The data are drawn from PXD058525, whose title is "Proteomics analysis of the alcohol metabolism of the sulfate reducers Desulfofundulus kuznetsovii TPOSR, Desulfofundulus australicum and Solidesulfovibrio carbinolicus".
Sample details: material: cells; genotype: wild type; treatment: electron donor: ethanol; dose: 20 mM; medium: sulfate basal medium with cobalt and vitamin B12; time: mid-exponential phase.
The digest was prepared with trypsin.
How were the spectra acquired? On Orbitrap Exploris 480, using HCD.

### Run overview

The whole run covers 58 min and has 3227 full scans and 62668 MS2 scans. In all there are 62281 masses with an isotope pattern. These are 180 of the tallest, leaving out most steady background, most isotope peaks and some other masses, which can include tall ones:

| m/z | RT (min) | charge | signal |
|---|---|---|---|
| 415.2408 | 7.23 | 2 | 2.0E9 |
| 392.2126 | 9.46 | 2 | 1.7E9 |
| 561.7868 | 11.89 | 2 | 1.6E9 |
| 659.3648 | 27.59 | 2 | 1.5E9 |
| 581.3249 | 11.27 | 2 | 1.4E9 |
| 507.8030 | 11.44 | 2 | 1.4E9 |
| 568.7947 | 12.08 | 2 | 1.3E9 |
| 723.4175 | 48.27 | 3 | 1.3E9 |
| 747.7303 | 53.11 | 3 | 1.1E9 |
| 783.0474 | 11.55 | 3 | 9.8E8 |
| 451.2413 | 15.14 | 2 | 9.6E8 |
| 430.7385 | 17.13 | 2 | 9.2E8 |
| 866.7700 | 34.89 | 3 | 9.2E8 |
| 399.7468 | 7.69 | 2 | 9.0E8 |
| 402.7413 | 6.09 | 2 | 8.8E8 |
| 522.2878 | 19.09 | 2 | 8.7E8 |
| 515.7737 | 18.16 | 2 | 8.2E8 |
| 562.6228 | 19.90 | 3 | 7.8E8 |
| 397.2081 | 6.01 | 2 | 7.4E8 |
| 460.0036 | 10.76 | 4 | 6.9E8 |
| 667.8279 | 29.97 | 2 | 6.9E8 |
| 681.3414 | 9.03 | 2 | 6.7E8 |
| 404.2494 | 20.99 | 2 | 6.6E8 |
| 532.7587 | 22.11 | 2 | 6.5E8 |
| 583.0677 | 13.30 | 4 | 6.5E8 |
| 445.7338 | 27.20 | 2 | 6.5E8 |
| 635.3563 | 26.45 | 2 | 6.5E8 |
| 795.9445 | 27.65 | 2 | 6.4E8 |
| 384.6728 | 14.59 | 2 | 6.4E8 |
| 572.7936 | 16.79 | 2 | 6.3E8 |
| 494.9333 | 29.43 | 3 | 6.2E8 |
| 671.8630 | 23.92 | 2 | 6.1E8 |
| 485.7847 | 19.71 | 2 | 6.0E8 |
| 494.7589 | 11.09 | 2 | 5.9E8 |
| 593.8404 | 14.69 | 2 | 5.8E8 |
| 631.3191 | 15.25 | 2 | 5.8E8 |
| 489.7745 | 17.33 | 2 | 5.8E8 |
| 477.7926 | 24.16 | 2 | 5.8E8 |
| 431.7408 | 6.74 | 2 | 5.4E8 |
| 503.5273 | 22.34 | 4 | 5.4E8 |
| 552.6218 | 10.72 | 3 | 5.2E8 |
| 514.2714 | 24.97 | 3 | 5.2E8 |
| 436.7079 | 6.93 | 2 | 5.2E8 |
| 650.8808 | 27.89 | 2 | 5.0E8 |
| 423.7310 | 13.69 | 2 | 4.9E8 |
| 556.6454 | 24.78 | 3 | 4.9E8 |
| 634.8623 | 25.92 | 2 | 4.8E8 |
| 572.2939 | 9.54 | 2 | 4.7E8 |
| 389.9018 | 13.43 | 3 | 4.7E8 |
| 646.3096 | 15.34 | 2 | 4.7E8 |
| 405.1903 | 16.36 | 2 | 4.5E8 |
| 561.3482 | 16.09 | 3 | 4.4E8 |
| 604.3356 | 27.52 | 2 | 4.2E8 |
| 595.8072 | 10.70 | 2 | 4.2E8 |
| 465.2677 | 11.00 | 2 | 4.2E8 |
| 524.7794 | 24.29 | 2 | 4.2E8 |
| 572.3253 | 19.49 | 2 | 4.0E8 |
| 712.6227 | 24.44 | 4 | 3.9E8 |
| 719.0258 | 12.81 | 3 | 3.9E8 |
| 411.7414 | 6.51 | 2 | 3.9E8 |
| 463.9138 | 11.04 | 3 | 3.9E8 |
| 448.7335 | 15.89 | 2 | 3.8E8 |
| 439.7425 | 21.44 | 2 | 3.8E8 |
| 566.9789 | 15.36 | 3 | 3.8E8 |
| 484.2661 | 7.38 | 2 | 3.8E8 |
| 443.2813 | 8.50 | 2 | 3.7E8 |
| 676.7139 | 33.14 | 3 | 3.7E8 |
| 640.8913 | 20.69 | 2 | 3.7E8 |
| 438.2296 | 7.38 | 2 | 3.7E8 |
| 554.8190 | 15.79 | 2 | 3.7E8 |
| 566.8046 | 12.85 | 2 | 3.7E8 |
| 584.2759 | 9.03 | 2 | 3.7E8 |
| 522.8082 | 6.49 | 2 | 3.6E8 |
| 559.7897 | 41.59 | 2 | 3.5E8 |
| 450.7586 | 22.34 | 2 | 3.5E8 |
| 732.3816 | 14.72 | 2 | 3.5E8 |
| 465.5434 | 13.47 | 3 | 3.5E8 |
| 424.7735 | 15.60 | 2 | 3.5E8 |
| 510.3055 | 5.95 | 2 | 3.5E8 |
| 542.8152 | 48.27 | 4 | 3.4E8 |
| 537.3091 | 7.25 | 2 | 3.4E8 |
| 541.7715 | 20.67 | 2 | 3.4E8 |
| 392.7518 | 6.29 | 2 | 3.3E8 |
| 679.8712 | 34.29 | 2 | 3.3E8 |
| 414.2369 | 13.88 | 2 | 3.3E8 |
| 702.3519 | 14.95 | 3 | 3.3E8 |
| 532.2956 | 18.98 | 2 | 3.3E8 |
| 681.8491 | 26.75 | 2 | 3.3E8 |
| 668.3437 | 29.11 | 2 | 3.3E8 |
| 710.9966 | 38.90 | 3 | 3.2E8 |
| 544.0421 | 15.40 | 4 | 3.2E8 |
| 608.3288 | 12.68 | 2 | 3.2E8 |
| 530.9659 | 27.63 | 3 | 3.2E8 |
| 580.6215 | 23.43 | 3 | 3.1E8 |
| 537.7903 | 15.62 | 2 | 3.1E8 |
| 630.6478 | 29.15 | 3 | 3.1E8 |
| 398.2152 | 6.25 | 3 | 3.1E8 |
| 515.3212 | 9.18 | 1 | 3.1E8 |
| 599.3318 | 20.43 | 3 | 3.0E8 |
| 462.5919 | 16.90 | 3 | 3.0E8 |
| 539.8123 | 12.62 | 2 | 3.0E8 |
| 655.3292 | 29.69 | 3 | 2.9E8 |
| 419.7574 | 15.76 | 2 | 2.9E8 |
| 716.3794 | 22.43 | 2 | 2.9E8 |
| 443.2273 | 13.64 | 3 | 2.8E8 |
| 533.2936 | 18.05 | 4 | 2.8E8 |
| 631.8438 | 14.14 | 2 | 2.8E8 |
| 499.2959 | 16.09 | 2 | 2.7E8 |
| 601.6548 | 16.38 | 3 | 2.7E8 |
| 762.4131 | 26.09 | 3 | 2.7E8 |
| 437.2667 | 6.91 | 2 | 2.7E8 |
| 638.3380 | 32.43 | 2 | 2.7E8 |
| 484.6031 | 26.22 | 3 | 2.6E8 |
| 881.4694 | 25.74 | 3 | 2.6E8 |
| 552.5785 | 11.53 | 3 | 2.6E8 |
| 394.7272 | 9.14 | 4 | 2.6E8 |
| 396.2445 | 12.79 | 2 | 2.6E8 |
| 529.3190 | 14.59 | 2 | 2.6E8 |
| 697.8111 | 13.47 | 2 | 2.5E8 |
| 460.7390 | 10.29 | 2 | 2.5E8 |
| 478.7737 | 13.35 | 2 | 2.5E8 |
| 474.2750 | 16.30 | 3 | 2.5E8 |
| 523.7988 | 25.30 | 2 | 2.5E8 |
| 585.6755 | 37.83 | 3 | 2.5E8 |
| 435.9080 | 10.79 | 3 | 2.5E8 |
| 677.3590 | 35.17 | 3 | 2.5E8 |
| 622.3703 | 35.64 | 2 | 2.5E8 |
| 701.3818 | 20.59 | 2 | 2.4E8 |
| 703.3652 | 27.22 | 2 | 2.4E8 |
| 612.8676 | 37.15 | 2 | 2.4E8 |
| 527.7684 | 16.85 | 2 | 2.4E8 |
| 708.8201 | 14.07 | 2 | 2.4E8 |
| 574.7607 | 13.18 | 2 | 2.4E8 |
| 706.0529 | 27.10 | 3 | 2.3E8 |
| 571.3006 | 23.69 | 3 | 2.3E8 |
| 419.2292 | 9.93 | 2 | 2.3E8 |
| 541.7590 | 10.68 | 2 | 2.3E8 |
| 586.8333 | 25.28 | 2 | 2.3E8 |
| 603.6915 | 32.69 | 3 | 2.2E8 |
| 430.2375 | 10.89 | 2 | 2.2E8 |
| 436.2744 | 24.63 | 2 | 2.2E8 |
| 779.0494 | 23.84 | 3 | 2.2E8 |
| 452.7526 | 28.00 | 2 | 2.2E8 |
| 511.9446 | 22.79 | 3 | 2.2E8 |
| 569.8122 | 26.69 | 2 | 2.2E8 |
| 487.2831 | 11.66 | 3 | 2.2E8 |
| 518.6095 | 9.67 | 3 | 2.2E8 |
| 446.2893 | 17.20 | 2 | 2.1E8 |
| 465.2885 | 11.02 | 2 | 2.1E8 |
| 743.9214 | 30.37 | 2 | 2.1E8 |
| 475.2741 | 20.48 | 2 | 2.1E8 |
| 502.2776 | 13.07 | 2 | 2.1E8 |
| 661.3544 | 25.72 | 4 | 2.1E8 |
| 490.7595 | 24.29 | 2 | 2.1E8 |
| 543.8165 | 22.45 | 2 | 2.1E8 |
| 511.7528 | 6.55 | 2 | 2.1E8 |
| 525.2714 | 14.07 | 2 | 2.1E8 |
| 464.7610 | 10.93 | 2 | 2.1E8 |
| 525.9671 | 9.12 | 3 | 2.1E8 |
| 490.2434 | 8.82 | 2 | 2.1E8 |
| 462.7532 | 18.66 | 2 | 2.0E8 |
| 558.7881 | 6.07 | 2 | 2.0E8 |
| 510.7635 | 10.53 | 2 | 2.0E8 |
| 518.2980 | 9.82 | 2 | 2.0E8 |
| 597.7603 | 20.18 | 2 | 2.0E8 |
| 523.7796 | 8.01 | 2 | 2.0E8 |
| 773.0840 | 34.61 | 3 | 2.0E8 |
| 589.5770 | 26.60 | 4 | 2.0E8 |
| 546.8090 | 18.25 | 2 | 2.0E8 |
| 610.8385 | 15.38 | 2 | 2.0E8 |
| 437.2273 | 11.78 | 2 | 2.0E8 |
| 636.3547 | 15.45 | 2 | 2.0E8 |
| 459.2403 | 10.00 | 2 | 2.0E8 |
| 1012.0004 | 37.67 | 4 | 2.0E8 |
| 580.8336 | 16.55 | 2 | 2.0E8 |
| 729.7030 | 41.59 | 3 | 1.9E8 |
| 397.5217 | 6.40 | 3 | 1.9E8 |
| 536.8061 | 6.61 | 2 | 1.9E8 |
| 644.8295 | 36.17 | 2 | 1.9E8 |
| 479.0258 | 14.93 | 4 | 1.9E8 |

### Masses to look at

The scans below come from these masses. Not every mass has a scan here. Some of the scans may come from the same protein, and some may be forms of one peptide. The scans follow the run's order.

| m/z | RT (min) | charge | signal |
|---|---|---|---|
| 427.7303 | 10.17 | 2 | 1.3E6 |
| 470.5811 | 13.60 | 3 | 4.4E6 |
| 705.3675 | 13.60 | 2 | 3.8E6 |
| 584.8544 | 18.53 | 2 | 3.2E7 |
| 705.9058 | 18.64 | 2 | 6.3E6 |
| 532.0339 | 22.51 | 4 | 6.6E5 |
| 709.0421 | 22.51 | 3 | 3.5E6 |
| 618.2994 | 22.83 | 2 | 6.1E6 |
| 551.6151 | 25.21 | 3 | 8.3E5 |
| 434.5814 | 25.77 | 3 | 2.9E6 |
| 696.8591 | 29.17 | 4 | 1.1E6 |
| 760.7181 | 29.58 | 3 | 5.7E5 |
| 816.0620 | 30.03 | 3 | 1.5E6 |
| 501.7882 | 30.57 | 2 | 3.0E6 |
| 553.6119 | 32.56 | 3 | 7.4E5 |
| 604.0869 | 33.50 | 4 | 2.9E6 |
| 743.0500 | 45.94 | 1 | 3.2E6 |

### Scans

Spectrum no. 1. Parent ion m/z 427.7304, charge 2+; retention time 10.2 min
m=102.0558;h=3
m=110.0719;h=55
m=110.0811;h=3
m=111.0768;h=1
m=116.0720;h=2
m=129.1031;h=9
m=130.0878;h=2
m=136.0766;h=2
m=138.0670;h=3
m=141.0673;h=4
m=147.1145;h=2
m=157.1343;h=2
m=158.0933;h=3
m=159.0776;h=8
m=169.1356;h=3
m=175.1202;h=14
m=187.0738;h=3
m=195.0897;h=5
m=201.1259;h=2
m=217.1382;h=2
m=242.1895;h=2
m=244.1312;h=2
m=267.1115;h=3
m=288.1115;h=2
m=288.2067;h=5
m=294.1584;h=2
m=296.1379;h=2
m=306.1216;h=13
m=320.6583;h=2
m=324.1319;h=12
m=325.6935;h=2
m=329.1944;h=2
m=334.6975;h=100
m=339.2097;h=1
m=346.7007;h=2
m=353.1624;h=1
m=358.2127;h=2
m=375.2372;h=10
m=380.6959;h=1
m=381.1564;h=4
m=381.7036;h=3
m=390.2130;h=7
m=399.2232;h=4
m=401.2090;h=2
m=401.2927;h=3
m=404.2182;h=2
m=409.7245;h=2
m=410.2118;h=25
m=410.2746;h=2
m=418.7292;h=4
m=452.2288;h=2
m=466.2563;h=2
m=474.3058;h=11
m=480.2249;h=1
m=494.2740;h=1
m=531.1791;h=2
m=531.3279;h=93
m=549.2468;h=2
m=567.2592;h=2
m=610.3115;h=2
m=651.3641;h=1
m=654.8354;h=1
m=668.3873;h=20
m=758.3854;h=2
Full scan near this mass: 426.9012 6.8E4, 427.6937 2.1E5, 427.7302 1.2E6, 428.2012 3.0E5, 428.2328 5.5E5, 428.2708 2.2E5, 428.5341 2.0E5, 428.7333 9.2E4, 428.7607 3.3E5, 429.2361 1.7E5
Putative peptide: GEHGVSIR (confidence 99%)
What each peak is: y1 = 175.12 | y2 = 288.21 | y3 = 375.24 | y4 = 474.31 | y5 = 531.33 | y6 = 668.39 | y6^2 = 334.70 | y7^2 = 399.22 | b2 = 187.07 | b3 = 324.13 | b4 = 381.16 | b5 = 480.22 | b6 = 567.26 | y1-NH3 = 158.09 | y3-NH3 = 358.21 | y6-NH3 = 651.36 | y6-H2O^2 = 325.69 | y7-H2O^2 = 390.21 | b3-H2O = 306.12 | b6-H2O = 549.25 | a2 = 159.08 | a3 = 296.14 | a5 = 452.23 | parent-H2O^2 = 418.73 | HG internal = 195.09 | SI internal = 201.13 | GVS internal = 244.13 | EH internal = 267.11 | HGV internal = 294.16 | E immonium = 102.06 | H immonium = 110.07 | H immonium M+1 = 111.08

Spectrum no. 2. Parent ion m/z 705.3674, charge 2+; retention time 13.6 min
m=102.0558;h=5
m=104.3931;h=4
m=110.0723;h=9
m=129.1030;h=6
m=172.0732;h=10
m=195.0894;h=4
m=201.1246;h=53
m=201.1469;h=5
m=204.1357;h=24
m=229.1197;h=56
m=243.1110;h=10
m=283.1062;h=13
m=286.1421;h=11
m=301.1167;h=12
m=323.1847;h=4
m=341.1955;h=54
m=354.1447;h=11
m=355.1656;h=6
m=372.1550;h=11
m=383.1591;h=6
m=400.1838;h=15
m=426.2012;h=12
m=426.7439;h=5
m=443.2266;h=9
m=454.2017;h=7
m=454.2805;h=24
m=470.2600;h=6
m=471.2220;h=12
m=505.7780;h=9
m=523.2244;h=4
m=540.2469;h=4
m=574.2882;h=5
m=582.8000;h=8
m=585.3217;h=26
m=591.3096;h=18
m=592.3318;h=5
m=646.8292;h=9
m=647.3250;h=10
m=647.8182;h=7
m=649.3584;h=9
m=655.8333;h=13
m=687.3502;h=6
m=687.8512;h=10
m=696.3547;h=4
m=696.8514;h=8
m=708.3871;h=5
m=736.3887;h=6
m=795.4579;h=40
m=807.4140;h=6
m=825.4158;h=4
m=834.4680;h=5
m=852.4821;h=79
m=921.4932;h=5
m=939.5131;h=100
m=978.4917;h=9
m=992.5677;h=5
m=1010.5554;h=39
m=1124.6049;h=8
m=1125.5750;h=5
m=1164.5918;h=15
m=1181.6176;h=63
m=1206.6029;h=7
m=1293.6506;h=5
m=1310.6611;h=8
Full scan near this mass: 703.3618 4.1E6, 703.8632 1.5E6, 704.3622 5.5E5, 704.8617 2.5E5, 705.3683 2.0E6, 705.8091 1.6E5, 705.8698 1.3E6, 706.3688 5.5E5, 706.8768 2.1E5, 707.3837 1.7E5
Putative peptide: VEGNASGPIMLHGK (confidence 99%)
What each peak is: y2 = 204.14 | y3 = 341.20 | y4 = 454.28 | y5 = 585.32 | y7 = 795.46 | y8 = 852.48 | y8^2 = 426.74 | y9 = 939.51 | y9^2 = 470.26 | y10 = 1010.56 | y10^2 = 505.78 | y11 = 1124.60 | y12 = 1181.62 | y12^2 = 591.31 | y13 = 1310.66 | y13^2 = 655.83 | b2 = 229.12 | b3 = 286.14 | b4 = 400.18 | b5 = 471.22 | b9 = 825.42 | b12 = 1206.60 | y1-H2O = 129.10 | y3-H2O = 323.18 | y12-NH3 = 1164.59 | y12-NH3^2 = 582.80 | y13-H2O^2 = 646.83 | y13-NH3^2 = 647.33 | b4-NH3 = 383.16 | b6-H2O = 540.25 | a2 = 201.12 | a5 = 443.23 | parent-NH3^2 = 696.85 | GN internal = 172.07 | HG internal = 195.09 | GNA internal = 243.11 | EGN-H2O internal = 283.11 | EGN internal = 301.12 | EGNA internal = 372.16 | PIMLH internal = 592.33 | E immonium = 102.06 | H immonium = 110.07

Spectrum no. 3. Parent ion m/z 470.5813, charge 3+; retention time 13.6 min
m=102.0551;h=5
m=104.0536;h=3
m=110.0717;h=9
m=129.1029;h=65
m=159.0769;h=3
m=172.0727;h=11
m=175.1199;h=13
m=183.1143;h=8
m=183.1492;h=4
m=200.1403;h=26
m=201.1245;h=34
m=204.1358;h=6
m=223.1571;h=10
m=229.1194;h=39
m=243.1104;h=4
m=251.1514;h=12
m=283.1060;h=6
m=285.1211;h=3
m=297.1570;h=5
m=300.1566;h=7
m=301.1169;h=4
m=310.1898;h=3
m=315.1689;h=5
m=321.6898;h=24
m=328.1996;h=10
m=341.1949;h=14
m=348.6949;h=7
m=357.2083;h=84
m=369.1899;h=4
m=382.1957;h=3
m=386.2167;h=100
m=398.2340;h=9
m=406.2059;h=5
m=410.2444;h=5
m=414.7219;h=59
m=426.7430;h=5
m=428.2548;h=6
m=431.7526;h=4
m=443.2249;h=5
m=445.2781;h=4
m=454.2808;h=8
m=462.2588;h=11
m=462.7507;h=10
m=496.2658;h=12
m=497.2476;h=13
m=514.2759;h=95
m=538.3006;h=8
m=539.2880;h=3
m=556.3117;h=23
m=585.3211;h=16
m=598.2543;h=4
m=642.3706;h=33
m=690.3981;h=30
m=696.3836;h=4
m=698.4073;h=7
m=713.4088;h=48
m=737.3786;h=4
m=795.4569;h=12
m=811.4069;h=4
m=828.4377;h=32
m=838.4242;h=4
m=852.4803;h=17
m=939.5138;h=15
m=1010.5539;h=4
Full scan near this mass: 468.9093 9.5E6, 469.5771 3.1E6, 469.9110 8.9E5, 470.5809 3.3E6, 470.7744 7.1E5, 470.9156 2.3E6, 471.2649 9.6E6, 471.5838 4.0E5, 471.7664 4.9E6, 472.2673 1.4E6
Same neutral mass as scan 2, in a different charge state and at about the same time. Recurring here: that scan's y3, y4, y5, y7, y8, y8^2, y9 and y10.
Putative peptide: VEGNASGPIMLHGK (confidence 99%)
What each peak is: y2 = 204.14 | y3 = 341.19 | y4 = 454.28 | y5 = 585.32 | y6 = 698.41 | y7 = 795.46 | y7^2 = 398.23 | y8 = 852.48 | y8^2 = 426.74 | y9 = 939.51 | y10 = 1010.55 | b2 = 229.12 | y1-H2O = 129.10 | b7-NH3 = 598.25 | a2 = 201.12 | E immonium = 102.06 | M immonium = 104.05 | H immonium = 110.07

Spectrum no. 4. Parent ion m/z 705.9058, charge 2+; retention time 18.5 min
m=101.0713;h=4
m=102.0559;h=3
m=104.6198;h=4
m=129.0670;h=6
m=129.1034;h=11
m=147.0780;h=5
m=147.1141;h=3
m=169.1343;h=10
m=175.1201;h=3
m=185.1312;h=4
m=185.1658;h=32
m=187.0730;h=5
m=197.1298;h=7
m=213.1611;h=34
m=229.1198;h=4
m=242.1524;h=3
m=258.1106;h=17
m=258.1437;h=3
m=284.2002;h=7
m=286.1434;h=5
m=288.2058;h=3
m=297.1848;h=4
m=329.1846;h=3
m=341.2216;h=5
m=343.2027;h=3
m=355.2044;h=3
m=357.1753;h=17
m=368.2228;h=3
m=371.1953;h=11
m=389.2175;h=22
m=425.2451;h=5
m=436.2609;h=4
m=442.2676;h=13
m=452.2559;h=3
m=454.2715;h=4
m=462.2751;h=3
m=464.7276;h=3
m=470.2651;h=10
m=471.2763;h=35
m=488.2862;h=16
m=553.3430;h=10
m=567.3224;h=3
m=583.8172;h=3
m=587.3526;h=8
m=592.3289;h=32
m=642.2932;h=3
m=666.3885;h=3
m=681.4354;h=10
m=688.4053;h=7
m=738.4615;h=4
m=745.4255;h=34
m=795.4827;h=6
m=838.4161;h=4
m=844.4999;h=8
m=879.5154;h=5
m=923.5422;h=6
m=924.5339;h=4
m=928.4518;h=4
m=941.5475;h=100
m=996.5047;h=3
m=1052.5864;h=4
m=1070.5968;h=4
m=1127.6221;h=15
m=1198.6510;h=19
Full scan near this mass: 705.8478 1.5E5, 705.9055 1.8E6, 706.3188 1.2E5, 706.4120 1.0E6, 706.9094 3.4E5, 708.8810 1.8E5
Putative peptide: VLAGEPVGTVVKGGQ (confidence 99%)
What each peak is: y1 = 147.08 | y4 = 389.22 | y5 = 488.29 | y6 = 587.35 | y7 = 688.41 | y8 = 745.43 | y9 = 844.50 | y10 = 941.55 | y10^2 = 471.28 | y11 = 1070.60 | y12 = 1127.62 | y13 = 1198.65 | b2 = 213.16 | b3 = 284.20 | b4 = 341.22 | b5 = 470.27 | b6 = 567.32 | b7 = 666.39 | y1-H2O = 129.07 | y2-NH3 = 187.07 | y10-H2O = 923.54 | y10-NH3 = 924.53 | y10-H2O^2 = 462.28 | y11-H2O = 1052.59 | b5-H2O = 452.26 | a2 = 185.17 | a5 = 442.27 | PV-CO internal = 169.13 | LA internal = 185.13 | PV internal = 197.13 | LAG internal = 242.15 | AGE internal = 258.11 | LAGE internal = 371.20 | PVGTV internal = 454.27 | PVGTVV internal = 553.34 | Q immonium = 101.07 | E immonium = 102.06

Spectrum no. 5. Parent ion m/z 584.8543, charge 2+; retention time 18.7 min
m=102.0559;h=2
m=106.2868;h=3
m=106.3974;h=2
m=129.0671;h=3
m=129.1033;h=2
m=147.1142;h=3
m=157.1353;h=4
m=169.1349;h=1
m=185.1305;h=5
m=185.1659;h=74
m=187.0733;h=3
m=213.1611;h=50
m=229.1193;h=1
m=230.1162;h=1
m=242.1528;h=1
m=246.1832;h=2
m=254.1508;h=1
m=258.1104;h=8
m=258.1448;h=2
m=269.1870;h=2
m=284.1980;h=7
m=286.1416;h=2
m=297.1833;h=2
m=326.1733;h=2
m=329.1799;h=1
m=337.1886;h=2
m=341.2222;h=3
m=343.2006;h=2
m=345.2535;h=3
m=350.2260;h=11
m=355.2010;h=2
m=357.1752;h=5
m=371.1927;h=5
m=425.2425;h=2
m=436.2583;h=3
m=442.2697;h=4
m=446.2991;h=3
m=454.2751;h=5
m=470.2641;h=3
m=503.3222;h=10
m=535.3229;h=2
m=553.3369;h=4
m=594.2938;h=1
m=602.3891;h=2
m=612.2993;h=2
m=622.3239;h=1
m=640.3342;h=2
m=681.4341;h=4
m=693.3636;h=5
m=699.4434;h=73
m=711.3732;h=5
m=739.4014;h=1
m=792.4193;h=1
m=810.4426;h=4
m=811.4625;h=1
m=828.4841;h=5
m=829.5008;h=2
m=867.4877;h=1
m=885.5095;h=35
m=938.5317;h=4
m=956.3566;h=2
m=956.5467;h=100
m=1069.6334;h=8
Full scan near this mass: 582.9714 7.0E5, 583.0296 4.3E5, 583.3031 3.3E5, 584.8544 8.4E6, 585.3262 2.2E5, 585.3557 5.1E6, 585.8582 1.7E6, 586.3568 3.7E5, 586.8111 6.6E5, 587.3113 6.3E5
Compared with scan 4, the neutral mass is about 242.10 Da lighter. The peaks in common include that scan's b2, b3, b4 and b5. Shifted by that mass: that scan's y4 to 147.11 (y1 here), y5 to 246.18 (y2 here), y6 to 345.25 (y3 here), y7 to 446.30 (y4 here), y8 to 503.32 (y5 here).
Putative peptide: VLAGEPVGTVVK (confidence 99%)
What each peak is: y1 = 147.11 | y2 = 246.18 | y3 = 345.25 | y4 = 446.30 | y5 = 503.32 | y6 = 602.39 | y7 = 699.44 | y7^2 = 350.23 | y8 = 828.48 | y9 = 885.51 | y10 = 956.55 | y11 = 1069.63 | y11^2 = 535.32 | b2 = 213.16 | b3 = 284.20 | b4 = 341.22 | b5 = 470.26 | y1-H2O = 129.10 | y7-H2O = 681.43 | y8-NH3 = 811.46 | y10-H2O = 938.53 | a2 = 185.17 | a5 = 442.27 | AG internal = 129.07 | LA-CO internal = 157.14 | LA internal = 185.13 | GE internal = 187.07 | LAG internal = 242.15 | PVG internal = 254.15 | AGE internal = 258.11 | VGT internal = 258.14 | EPV internal = 326.17 | PVGT internal = 355.20 | LAGE internal = 371.19 | PVGTVV internal = 553.34 | E immonium = 102.06

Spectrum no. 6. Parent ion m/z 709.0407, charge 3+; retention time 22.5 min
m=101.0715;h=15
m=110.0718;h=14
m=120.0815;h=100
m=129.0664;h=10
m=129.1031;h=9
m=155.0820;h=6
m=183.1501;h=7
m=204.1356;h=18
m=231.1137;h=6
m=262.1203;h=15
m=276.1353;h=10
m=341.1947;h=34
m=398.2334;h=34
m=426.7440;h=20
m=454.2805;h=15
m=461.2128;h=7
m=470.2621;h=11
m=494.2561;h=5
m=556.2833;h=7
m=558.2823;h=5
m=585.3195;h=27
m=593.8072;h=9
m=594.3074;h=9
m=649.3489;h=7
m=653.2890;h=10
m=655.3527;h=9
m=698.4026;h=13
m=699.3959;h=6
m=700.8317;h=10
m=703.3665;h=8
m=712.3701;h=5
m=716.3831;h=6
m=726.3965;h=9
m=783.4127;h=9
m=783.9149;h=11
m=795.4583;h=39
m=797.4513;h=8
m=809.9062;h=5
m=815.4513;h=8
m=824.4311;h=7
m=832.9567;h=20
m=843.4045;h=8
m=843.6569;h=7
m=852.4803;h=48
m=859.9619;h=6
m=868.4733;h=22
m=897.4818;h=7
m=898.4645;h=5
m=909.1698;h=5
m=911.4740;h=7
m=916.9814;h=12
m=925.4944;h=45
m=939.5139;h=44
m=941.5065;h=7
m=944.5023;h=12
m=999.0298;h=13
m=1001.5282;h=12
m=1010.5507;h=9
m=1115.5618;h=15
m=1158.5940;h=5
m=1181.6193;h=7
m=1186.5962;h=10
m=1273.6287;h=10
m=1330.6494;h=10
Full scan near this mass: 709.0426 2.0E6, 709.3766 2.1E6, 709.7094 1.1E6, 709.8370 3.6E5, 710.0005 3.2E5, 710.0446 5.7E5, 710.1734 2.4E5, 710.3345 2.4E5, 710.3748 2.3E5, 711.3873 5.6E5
Relative to scan 3, this peptide measures about 715.38 Da heavier. Shared peaks include that scan's y5, y6, y7, y7^2, y8, y8^2, y9 and y10. Moved by the same mass: scan 3's b2 to 944.50 (b9 here).
Putative peptide: GAFNAVRVEGNASGPIMLHGK (confidence 99%)
What each peak is: y2 = 204.14 | y3 = 341.19 | y4 = 454.28 | y5 = 585.32 | y6 = 698.40 | y7 = 795.46 | y7^2 = 398.23 | y8 = 852.48 | y8^2 = 426.74 | y9 = 939.51 | y9^2 = 470.26 | y10 = 1010.55 | y12 = 1181.62 | y15^2 = 783.41 | y16^2 = 832.96 | y17^2 = 868.47 | y18^2 = 925.49 | y19^2 = 999.03 | b2 = 129.07 | b3 = 276.14 | b5 = 461.21 | b7 = 716.38 | b8 = 815.45 | b9 = 944.50 | b10 = 1001.53 | b11 = 1115.56 | b11^2 = 558.28 | b12 = 1186.60 | b12^2 = 593.81 | b13 = 1273.63 | b14 = 1330.65 | y1-H2O = 129.10 | y16-NH3^2 = 824.43 | y17-NH3^2 = 859.96 | y18-NH3^2 = 916.98 | b8-H2O = 797.45 | a2 = 101.07 | parent-NH3^3 = 703.37 | GP internal = 155.08 | FN internal = 262.12 | PIMLHG internal = 649.35 | H immonium = 110.07 | F immonium = 120.08 | b12^2 M+1 = 594.31 | y15^2 M+1 = 783.91

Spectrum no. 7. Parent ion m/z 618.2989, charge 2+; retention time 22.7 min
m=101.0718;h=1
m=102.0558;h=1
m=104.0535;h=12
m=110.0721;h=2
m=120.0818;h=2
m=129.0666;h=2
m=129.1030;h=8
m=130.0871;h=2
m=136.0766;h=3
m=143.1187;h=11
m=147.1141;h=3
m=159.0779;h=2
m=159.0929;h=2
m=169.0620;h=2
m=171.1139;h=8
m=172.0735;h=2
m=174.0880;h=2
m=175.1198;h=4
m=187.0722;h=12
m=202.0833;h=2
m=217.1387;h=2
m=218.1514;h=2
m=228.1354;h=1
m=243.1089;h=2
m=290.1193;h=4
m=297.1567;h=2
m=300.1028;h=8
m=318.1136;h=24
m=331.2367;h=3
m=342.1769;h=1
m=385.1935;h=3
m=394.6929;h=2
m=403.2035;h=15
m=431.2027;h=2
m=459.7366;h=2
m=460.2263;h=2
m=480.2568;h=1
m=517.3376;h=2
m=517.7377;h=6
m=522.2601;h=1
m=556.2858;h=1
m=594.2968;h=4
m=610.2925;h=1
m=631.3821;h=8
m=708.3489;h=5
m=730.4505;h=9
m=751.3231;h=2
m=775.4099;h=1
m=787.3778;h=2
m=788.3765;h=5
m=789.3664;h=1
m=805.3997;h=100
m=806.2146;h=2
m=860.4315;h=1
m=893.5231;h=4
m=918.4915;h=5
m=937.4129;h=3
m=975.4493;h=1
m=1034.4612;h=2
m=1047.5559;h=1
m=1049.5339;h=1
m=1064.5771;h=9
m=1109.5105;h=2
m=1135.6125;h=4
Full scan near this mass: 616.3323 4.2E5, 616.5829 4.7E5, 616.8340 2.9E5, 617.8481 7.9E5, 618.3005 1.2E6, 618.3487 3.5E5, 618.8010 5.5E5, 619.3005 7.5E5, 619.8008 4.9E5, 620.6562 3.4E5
Putative peptide: EGMIPNNTGFR (confidence 99%)
What each peak is: y1 = 175.12 | y4 = 480.26 | y5 = 594.30 | y6 = 708.35 | y7 = 805.40 | y7^2 = 403.20 | y8 = 918.49 | y8^2 = 459.74 | y9 = 1049.53 | b2 = 187.07 | b3 = 318.11 | b4 = 431.20 | y7-H2O = 787.38 | y7-NH3 = 788.38 | y7-NH3^2 = 394.69 | b2-H2O = 169.06 | b3-H2O = 300.10 | a1 = 102.06 | a2 = 159.08 | a3 = 290.12 | M immonium = 104.05 | F immonium = 120.08
Likely interfering peptide: VAGNYVNSVLAK (2+, m/z 617.85): y1 = 147.11 | b2 = 171.11 | y2 = 218.15 | b3 = 228.14 | y3 = 331.24 | b4 = 342.18 | y5 = 517.34 | y6 = 631.38 | y7 = 730.45 | y10 = 1064.58 | y11 = 1135.61

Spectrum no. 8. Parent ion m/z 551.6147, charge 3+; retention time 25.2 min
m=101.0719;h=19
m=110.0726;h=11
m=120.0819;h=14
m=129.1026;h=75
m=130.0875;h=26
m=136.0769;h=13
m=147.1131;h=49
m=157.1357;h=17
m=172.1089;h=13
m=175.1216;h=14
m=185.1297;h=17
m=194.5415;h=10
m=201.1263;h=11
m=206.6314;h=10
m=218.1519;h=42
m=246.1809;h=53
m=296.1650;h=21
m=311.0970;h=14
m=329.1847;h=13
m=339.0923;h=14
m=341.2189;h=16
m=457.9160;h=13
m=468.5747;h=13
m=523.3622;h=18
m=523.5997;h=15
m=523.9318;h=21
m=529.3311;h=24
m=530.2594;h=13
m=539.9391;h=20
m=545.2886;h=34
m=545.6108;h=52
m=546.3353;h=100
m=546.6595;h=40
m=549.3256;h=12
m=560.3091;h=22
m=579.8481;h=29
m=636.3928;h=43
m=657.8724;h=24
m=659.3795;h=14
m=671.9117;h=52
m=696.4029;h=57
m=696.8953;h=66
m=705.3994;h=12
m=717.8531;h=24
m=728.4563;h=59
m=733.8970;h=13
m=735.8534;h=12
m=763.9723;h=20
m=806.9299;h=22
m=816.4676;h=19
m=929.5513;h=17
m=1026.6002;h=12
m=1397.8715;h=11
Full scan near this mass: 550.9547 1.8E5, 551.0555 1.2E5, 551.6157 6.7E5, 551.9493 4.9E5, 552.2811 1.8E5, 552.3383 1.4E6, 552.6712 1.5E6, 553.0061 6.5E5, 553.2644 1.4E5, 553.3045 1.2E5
Putative peptide: no reliable match

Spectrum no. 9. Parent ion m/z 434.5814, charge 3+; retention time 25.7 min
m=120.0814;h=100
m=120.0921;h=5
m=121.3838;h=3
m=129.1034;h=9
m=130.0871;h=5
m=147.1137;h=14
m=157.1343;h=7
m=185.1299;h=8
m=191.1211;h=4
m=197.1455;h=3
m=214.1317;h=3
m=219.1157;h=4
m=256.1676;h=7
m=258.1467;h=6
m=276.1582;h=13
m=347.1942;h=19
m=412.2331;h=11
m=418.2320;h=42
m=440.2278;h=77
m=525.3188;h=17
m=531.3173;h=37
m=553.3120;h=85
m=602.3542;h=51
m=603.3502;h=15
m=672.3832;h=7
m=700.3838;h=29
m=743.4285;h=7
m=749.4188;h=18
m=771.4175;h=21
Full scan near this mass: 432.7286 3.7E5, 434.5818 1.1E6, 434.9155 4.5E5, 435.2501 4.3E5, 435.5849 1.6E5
Putative peptide: RGPELFALAAEK (confidence 99%)
What each peak is: y1 = 147.11 | y2 = 276.16 | y3 = 347.19 | y4 = 418.23 | y5 = 531.32 | y6 = 602.35 | y7 = 749.42 | b2 = 214.13 | b4 = 440.23 | b5 = 553.31 | b6 = 700.38 | b7 = 771.42 | y1-H2O = 129.10 | y1-NH3 = 130.09 | y2-H2O = 258.15 | a4 = 412.23 | a5 = 525.32 | a6 = 672.38 | a7 = 743.43 | AL-CO internal = 157.13 | AL internal = 185.13 | FA-CO internal = 191.12 | FA internal = 219.12 | ALA internal = 256.17 | F immonium = 120.08

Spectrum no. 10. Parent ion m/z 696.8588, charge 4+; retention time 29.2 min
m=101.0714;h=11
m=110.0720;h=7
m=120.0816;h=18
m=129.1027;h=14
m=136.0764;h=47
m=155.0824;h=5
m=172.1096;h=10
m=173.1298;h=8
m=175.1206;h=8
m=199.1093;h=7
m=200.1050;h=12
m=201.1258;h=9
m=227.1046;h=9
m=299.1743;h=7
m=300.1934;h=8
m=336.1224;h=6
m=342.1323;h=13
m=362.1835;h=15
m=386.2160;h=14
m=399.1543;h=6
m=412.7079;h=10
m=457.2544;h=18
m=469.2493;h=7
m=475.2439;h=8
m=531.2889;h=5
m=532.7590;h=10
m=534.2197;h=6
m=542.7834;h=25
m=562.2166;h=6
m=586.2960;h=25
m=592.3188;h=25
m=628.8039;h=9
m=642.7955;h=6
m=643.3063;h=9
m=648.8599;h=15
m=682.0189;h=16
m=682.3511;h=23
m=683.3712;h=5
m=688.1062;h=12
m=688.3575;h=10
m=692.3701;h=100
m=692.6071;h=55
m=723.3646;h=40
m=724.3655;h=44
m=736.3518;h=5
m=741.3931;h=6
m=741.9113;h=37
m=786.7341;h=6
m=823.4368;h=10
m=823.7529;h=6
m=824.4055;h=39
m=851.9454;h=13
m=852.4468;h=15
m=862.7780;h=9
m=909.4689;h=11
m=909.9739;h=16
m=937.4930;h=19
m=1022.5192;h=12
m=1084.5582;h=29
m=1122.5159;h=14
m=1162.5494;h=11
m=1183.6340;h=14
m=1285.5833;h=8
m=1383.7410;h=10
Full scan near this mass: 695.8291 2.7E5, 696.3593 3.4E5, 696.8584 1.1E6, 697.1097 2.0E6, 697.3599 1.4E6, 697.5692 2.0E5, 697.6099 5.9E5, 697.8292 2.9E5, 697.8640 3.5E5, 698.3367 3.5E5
Putative peptide: QAVQKGEPEDGYVSIVFLTHEAPNR (confidence 99%)
What each peak is: y1 = 175.12 | y3 = 386.22 | y4 = 457.25 | y5 = 586.30 | y6 = 723.36 | y6^2 = 362.18 | y7 = 824.41 | y7^2 = 412.71 | y8 = 937.49 | y8^2 = 469.25 | y9 = 1084.56 | y9^2 = 542.78 | y10 = 1183.63 | y10^2 = 592.32 | y11^2 = 648.86 | y12 = 1383.74 | y12^2 = 692.37 | y13^2 = 741.91 | y14^2 = 823.44 | y15^2 = 851.95 | y16^2 = 909.47 | y18^2 = 1022.52 | y18^3 = 682.02 | y21^3 = 786.73 | b2 = 200.11 | b3 = 299.17 | b7 = 741.39 | y12-H2O^2 = 683.37 | b7-NH3 = 724.37 | b9-H2O^2 = 475.24 | b10-H2O^2 = 532.76 | b11-NH3 = 1122.52 | b12-NH3 = 1285.58 | b12-H2O^2 = 642.80 | b14-NH3^2 = 736.35 | a1 = 101.07 | a2 = 172.11 | parent-NH3^4 = 692.61 | SI-CO internal = 173.13 | EP-CO internal = 199.11 | SI internal = 201.13 | EP internal = 227.10 | VSI internal = 300.19 | DGY internal = 336.12 | PED internal = 342.13 | PEDG internal = 399.15 | PEDGY internal = 562.22 | H immonium = 110.07 | F immonium = 120.08 | Y immonium = 136.08 | y18^3 M+1 = 682.35 | y15^2 M+1 = 852.45 | y16^2 M+1 = 909.97

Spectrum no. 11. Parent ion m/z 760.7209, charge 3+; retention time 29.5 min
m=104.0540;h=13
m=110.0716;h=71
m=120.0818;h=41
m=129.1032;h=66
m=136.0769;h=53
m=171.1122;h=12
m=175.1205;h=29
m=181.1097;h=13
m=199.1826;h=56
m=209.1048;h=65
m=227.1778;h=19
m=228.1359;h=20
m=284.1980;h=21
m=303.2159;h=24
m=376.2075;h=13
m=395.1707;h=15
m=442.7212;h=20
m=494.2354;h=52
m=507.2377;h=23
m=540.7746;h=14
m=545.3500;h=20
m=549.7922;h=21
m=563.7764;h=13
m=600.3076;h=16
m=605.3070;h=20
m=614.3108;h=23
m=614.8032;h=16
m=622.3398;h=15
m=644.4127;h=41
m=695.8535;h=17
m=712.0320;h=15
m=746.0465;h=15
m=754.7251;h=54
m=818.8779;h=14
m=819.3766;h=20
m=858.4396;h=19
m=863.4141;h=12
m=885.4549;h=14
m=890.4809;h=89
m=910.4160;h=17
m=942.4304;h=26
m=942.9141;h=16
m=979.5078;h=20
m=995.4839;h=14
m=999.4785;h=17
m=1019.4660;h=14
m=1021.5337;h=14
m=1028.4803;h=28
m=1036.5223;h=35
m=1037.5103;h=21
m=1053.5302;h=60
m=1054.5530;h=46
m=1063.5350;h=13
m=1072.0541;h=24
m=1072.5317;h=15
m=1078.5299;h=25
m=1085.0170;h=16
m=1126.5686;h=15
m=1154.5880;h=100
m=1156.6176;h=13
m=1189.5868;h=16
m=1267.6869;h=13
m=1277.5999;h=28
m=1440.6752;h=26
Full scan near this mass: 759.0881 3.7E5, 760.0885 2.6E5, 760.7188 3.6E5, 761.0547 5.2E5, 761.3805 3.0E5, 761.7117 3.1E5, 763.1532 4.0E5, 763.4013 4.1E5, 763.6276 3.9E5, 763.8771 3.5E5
Putative peptide: HADAVKFDELTYMDVLEKR (confidence 99%)
What each peak is: y1 = 175.12 | y2 = 303.22 | y4 = 545.35 | y5 = 644.41 | y7 = 890.48 | y8 = 1053.53 | y9 = 1154.59 | y10 = 1267.69 | y17^2 = 1036.52 | y18^2 = 1072.05 | b2 = 209.10 | b4 = 395.17 | b5 = 494.24 | b6 = 622.34 | b8^2 = 442.72 | b9^2 = 507.24 | b10 = 1126.57 | b10^2 = 563.78 | b11^2 = 614.31 | b12^2 = 695.85 | b14^2 = 818.88 | y14-NH3^2 = 885.45 | y18-NH3^2 = 1063.54 | b6-NH3 = 605.31 | b7-H2O^2 = 376.21 | b9-H2O = 995.48 | a2 = 181.11 | parent-H2O^3 = 754.73 | AV internal = 171.11 | M immonium = 104.05 | H immonium = 110.07 | F immonium = 120.08 | Y immonium = 136.08 | b14^2 M+1 = 819.38

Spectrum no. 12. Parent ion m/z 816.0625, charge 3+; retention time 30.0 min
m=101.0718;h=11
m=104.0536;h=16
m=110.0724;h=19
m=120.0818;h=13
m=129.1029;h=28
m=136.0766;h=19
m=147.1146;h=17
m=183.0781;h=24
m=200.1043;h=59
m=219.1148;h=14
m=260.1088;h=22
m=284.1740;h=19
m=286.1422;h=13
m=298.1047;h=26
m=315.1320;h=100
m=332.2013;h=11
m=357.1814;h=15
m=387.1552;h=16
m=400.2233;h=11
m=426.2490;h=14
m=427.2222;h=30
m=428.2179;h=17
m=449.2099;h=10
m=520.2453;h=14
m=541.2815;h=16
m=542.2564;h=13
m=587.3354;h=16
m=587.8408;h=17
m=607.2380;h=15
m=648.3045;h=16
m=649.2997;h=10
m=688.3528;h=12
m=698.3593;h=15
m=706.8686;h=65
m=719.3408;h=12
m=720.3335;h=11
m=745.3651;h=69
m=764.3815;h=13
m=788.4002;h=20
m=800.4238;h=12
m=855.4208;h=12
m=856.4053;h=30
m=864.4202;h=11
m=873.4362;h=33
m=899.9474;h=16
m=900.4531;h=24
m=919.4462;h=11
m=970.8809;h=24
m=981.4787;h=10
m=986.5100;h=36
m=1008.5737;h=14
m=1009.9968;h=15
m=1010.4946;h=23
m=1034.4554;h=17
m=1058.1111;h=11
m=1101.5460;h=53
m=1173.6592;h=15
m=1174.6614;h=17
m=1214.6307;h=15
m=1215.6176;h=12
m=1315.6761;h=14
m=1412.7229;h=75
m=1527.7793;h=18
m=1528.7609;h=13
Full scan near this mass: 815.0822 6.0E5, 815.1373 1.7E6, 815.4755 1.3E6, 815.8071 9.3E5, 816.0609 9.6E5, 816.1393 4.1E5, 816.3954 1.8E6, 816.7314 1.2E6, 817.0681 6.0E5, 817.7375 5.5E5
Putative peptide: AQDLGYAEADPTLDIQGFDAAHK (confidence 99%)
What each peak is: y1 = 147.11 | y2 = 284.17 | y4 = 426.25 | y5 = 541.28 | y6 = 688.35 | y7 = 745.37 | y8 = 873.44 | y9 = 986.51 | y10 = 1101.55 | y11 = 1214.63 | y12 = 1315.68 | y13 = 1412.72 | y13^2 = 706.87 | y14 = 1527.78 | y14^2 = 764.38 | y16^2 = 864.42 | y17^2 = 899.95 | y18^2 = 981.48 | y19^2 = 1010.00 | b2 = 200.10 | b3 = 315.13 | b4 = 428.22 | b6 = 648.30 | b7 = 719.34 | b10 = 1034.46 | y1-H2O = 129.10 | y8-H2O = 855.42 | y8-NH3 = 856.41 | y13-NH3^2 = 698.36 | b2-NH3 = 183.08 | b3-NH3 = 298.10 | a4 = 400.22 | DLG internal = 286.14 | QDL internal = 357.18 | AEAD internal = 387.16 | DPTL internal = 427.22 | DLGY internal = 449.21 | Q immonium = 101.07 | H immonium = 110.07 | F immonium = 120.08 | Y immonium = 136.08 | y17^2 M+1 = 900.45 | y19^2 M+1 = 1010.49

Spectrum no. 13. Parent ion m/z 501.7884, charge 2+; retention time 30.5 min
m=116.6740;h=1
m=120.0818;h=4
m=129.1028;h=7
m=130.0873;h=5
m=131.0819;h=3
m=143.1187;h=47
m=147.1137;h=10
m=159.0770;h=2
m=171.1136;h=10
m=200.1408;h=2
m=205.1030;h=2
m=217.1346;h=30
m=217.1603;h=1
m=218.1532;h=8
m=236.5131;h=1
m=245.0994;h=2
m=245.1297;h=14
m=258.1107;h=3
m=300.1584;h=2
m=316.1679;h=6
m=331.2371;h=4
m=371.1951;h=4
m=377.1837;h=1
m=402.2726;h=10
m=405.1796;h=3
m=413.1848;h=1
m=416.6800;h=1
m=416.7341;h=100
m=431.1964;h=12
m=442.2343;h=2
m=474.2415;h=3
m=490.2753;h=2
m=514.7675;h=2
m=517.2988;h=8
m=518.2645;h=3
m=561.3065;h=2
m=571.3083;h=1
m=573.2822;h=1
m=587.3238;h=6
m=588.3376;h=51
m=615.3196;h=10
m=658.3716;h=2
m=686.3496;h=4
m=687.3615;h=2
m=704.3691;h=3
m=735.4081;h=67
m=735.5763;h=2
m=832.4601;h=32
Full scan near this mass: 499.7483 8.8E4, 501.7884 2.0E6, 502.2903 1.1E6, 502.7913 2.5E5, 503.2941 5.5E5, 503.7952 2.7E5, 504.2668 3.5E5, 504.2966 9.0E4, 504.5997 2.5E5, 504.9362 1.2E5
Putative peptide: GLPFADALAK (confidence 99%)
What each peak is: y1 = 147.11 | y2 = 218.15 | y3 = 331.24 | y4 = 402.27 | y5 = 517.30 | y6 = 588.34 | y7 = 735.41 | y8 = 832.46 | y8^2 = 416.73 | b2 = 171.11 | y1-H2O = 129.10 | y1-NH3 = 130.09 | y2-H2O = 200.14 | y6-NH3 = 571.31 | a2 = 143.12 | PF-CO internal = 217.13 | PF internal = 245.13 | ADA internal = 258.11 | DAL internal = 300.16 | PFA internal = 316.17 | ADAL internal = 371.20 | FADA internal = 405.18 | PFAD internal = 431.20 | PFADAL internal = 615.32 | F immonium = 120.08

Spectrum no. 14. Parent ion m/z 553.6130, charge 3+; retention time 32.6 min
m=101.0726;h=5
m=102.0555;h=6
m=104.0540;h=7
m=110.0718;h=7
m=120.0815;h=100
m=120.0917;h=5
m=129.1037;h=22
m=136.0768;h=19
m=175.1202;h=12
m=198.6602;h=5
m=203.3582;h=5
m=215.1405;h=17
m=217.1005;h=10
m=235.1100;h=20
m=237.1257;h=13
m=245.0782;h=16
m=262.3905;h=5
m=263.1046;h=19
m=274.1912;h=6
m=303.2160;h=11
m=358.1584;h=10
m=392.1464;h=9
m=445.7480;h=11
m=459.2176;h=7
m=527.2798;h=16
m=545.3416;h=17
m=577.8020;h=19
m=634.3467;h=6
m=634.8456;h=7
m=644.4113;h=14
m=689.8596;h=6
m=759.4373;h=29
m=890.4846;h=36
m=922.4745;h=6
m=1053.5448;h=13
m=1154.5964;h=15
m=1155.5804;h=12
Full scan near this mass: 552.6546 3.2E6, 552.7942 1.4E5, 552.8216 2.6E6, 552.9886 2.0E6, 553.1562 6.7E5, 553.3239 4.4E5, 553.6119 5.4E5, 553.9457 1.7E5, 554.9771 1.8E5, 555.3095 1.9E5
Relative to scan 11, this peptide measures about 621.32 Da lighter. The peaks in common include scan 11's y1, y2, y4, y5, y7, y8 and y9.
Putative peptide: FDELTYMDVLEKR (confidence 99%)
What each peak is: y1 = 175.12 | y2 = 303.22 | y4 = 545.34 | y5 = 644.41 | y6 = 759.44 | y7 = 890.48 | y7^2 = 445.75 | y8 = 1053.54 | y8^2 = 527.28 | y9 = 1154.60 | y9^2 = 577.80 | y10^2 = 634.35 | b2 = 263.10 | b3 = 392.15 | y11-H2O^2 = 689.86 | a2 = 235.11 | LT internal = 215.14 | DE internal = 245.08 | E immonium = 102.06 | M immonium = 104.05 | F immonium = 120.08 | Y immonium = 136.08 | y10^2 M+1 = 634.85

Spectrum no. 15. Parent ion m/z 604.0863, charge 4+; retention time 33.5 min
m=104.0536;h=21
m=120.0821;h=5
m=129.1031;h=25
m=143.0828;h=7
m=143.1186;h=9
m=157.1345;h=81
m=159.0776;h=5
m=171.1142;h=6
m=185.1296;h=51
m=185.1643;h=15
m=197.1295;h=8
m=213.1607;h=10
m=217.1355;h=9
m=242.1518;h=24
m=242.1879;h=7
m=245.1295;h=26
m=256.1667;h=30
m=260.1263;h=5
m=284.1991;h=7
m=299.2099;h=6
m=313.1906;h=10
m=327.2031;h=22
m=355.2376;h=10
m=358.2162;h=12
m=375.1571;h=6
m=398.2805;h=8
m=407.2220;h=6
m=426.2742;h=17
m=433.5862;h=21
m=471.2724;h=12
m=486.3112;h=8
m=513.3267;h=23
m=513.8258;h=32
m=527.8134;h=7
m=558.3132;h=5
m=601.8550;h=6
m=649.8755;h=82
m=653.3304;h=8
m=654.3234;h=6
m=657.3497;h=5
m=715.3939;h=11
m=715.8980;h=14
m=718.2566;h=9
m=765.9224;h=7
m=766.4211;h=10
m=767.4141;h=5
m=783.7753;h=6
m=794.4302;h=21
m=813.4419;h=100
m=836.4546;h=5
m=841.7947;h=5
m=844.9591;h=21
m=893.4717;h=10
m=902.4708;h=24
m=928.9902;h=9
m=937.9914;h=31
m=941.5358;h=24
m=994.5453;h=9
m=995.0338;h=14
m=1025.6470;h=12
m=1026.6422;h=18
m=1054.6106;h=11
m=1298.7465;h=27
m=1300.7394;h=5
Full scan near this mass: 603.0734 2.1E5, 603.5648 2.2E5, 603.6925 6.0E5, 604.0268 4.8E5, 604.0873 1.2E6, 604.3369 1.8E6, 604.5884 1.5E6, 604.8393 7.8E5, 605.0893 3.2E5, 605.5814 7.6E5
Putative peptide: AIAAVLADTGTMPFIKPGTVHFR (confidence 99%)
What each peak is: y4 = 558.31 | y7 = 813.44 | y7^2 = 407.22 | y8 = 941.54 | y8^2 = 471.27 | y9 = 1054.61 | y9^2 = 527.81 | y11 = 1298.75 | y11^2 = 649.88 | y11^3 = 433.59 | y12^2 = 715.39 | y13^2 = 765.92 | y14^2 = 794.43 | y15^2 = 844.96 | y16^2 = 902.47 | y17^2 = 937.99 | b2 = 185.13 | b3 = 256.17 | b4 = 327.20 | b5 = 426.27 | y16-H2O^2 = 893.47 | y17-H2O^2 = 928.99 | a2 = 157.13 | a4 = 299.21 | a5 = 398.28 | AA internal = 143.08 | AV-CO internal = 143.12 | TG internal = 159.08 | AV internal = 171.11 | VL-CO internal = 185.16 | VL internal = 213.16 | PF-CO internal = 217.14 | AAV internal = 242.15 | IK internal = 242.19 | PF internal = 245.13 | TGT internal = 260.13 | AVL internal = 284.20 | IAAV internal = 355.24 | PFI internal = 358.22 | PFIK internal = 486.31 | M immonium = 104.05 | F immonium = 120.08 | y12^2 M+1 = 715.90 | y13^2 M+1 = 766.42

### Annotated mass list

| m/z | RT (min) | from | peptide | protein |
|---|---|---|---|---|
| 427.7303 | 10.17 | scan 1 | GEHGVSIR | Homoserine dehydrogenase (A0A4P6HM87) |
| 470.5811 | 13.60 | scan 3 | VEGNASGPIMLHGK | Homoserine dehydrogenase (A0A4P6HM87) |
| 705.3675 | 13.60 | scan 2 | VEGNASGPIMLHGK | Homoserine dehydrogenase (A0A4P6HM87) |
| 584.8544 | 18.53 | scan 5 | VLAGEPVGTVVK | pyrH |
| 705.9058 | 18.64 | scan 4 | VLAGEPVGTVVKGGQ | pyrH |
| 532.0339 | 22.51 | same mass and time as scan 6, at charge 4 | GAFNAVRVEGNASGPIMLHGK | Homoserine dehydrogenase (A0A4P6HM87) |
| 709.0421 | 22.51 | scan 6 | GAFNAVRVEGNASGPIMLHGK | Homoserine dehydrogenase (A0A4P6HM87) |
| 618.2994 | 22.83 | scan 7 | EGMIPNNTGFR | Homoserine dehydrogenase (A0A4P6HM87) |
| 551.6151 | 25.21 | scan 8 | unknown | - |
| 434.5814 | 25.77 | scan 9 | RGPELFALAAEK | Homoserine dehydrogenase (A0A4P6HM87) |
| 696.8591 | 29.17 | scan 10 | QAVQKGEPEDGYVSIVFLTHEAPNR | Homoserine dehydrogenase (A0A4P6HM87) |
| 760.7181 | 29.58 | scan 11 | HADAVKFDELTYMDVLEKR | pyrH |
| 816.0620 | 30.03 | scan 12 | AQDLGYAEADPTLDIQGFDAAHK | Homoserine dehydrogenase (A0A4P6HM87) |
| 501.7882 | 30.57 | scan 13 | GLPFADALAK | Homoserine dehydrogenase (A0A4P6HM87) |
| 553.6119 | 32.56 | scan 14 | FDELTYMDVLEKR | pyrH |
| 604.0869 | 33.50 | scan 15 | AIAAVLADTGTMPFIKPGTVHFR | Homoserine dehydrogenase (A0A4P6HM87) |
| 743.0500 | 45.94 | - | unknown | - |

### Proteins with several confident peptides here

- Scans 1, 2, 3, 6, 7, 9, 10, 12, 13 and 15: 9 peptides of Homoserine dehydrogenase (C3Y92_13275, A0A4P6HM87, Solidesulfovibrio carbinolicus). These scans cover residues 117-128, 179-211, 285-305, 326-336 and 376-431 of its 433 residues.
- Scans 4, 5, 11 and 14: 4 peptides of Uridylate kinase (pyrH, A0A4P6HH07, Solidesulfovibrio carbinolicus). These scans cover residues 175-193 and 226-240 of its 240 residues.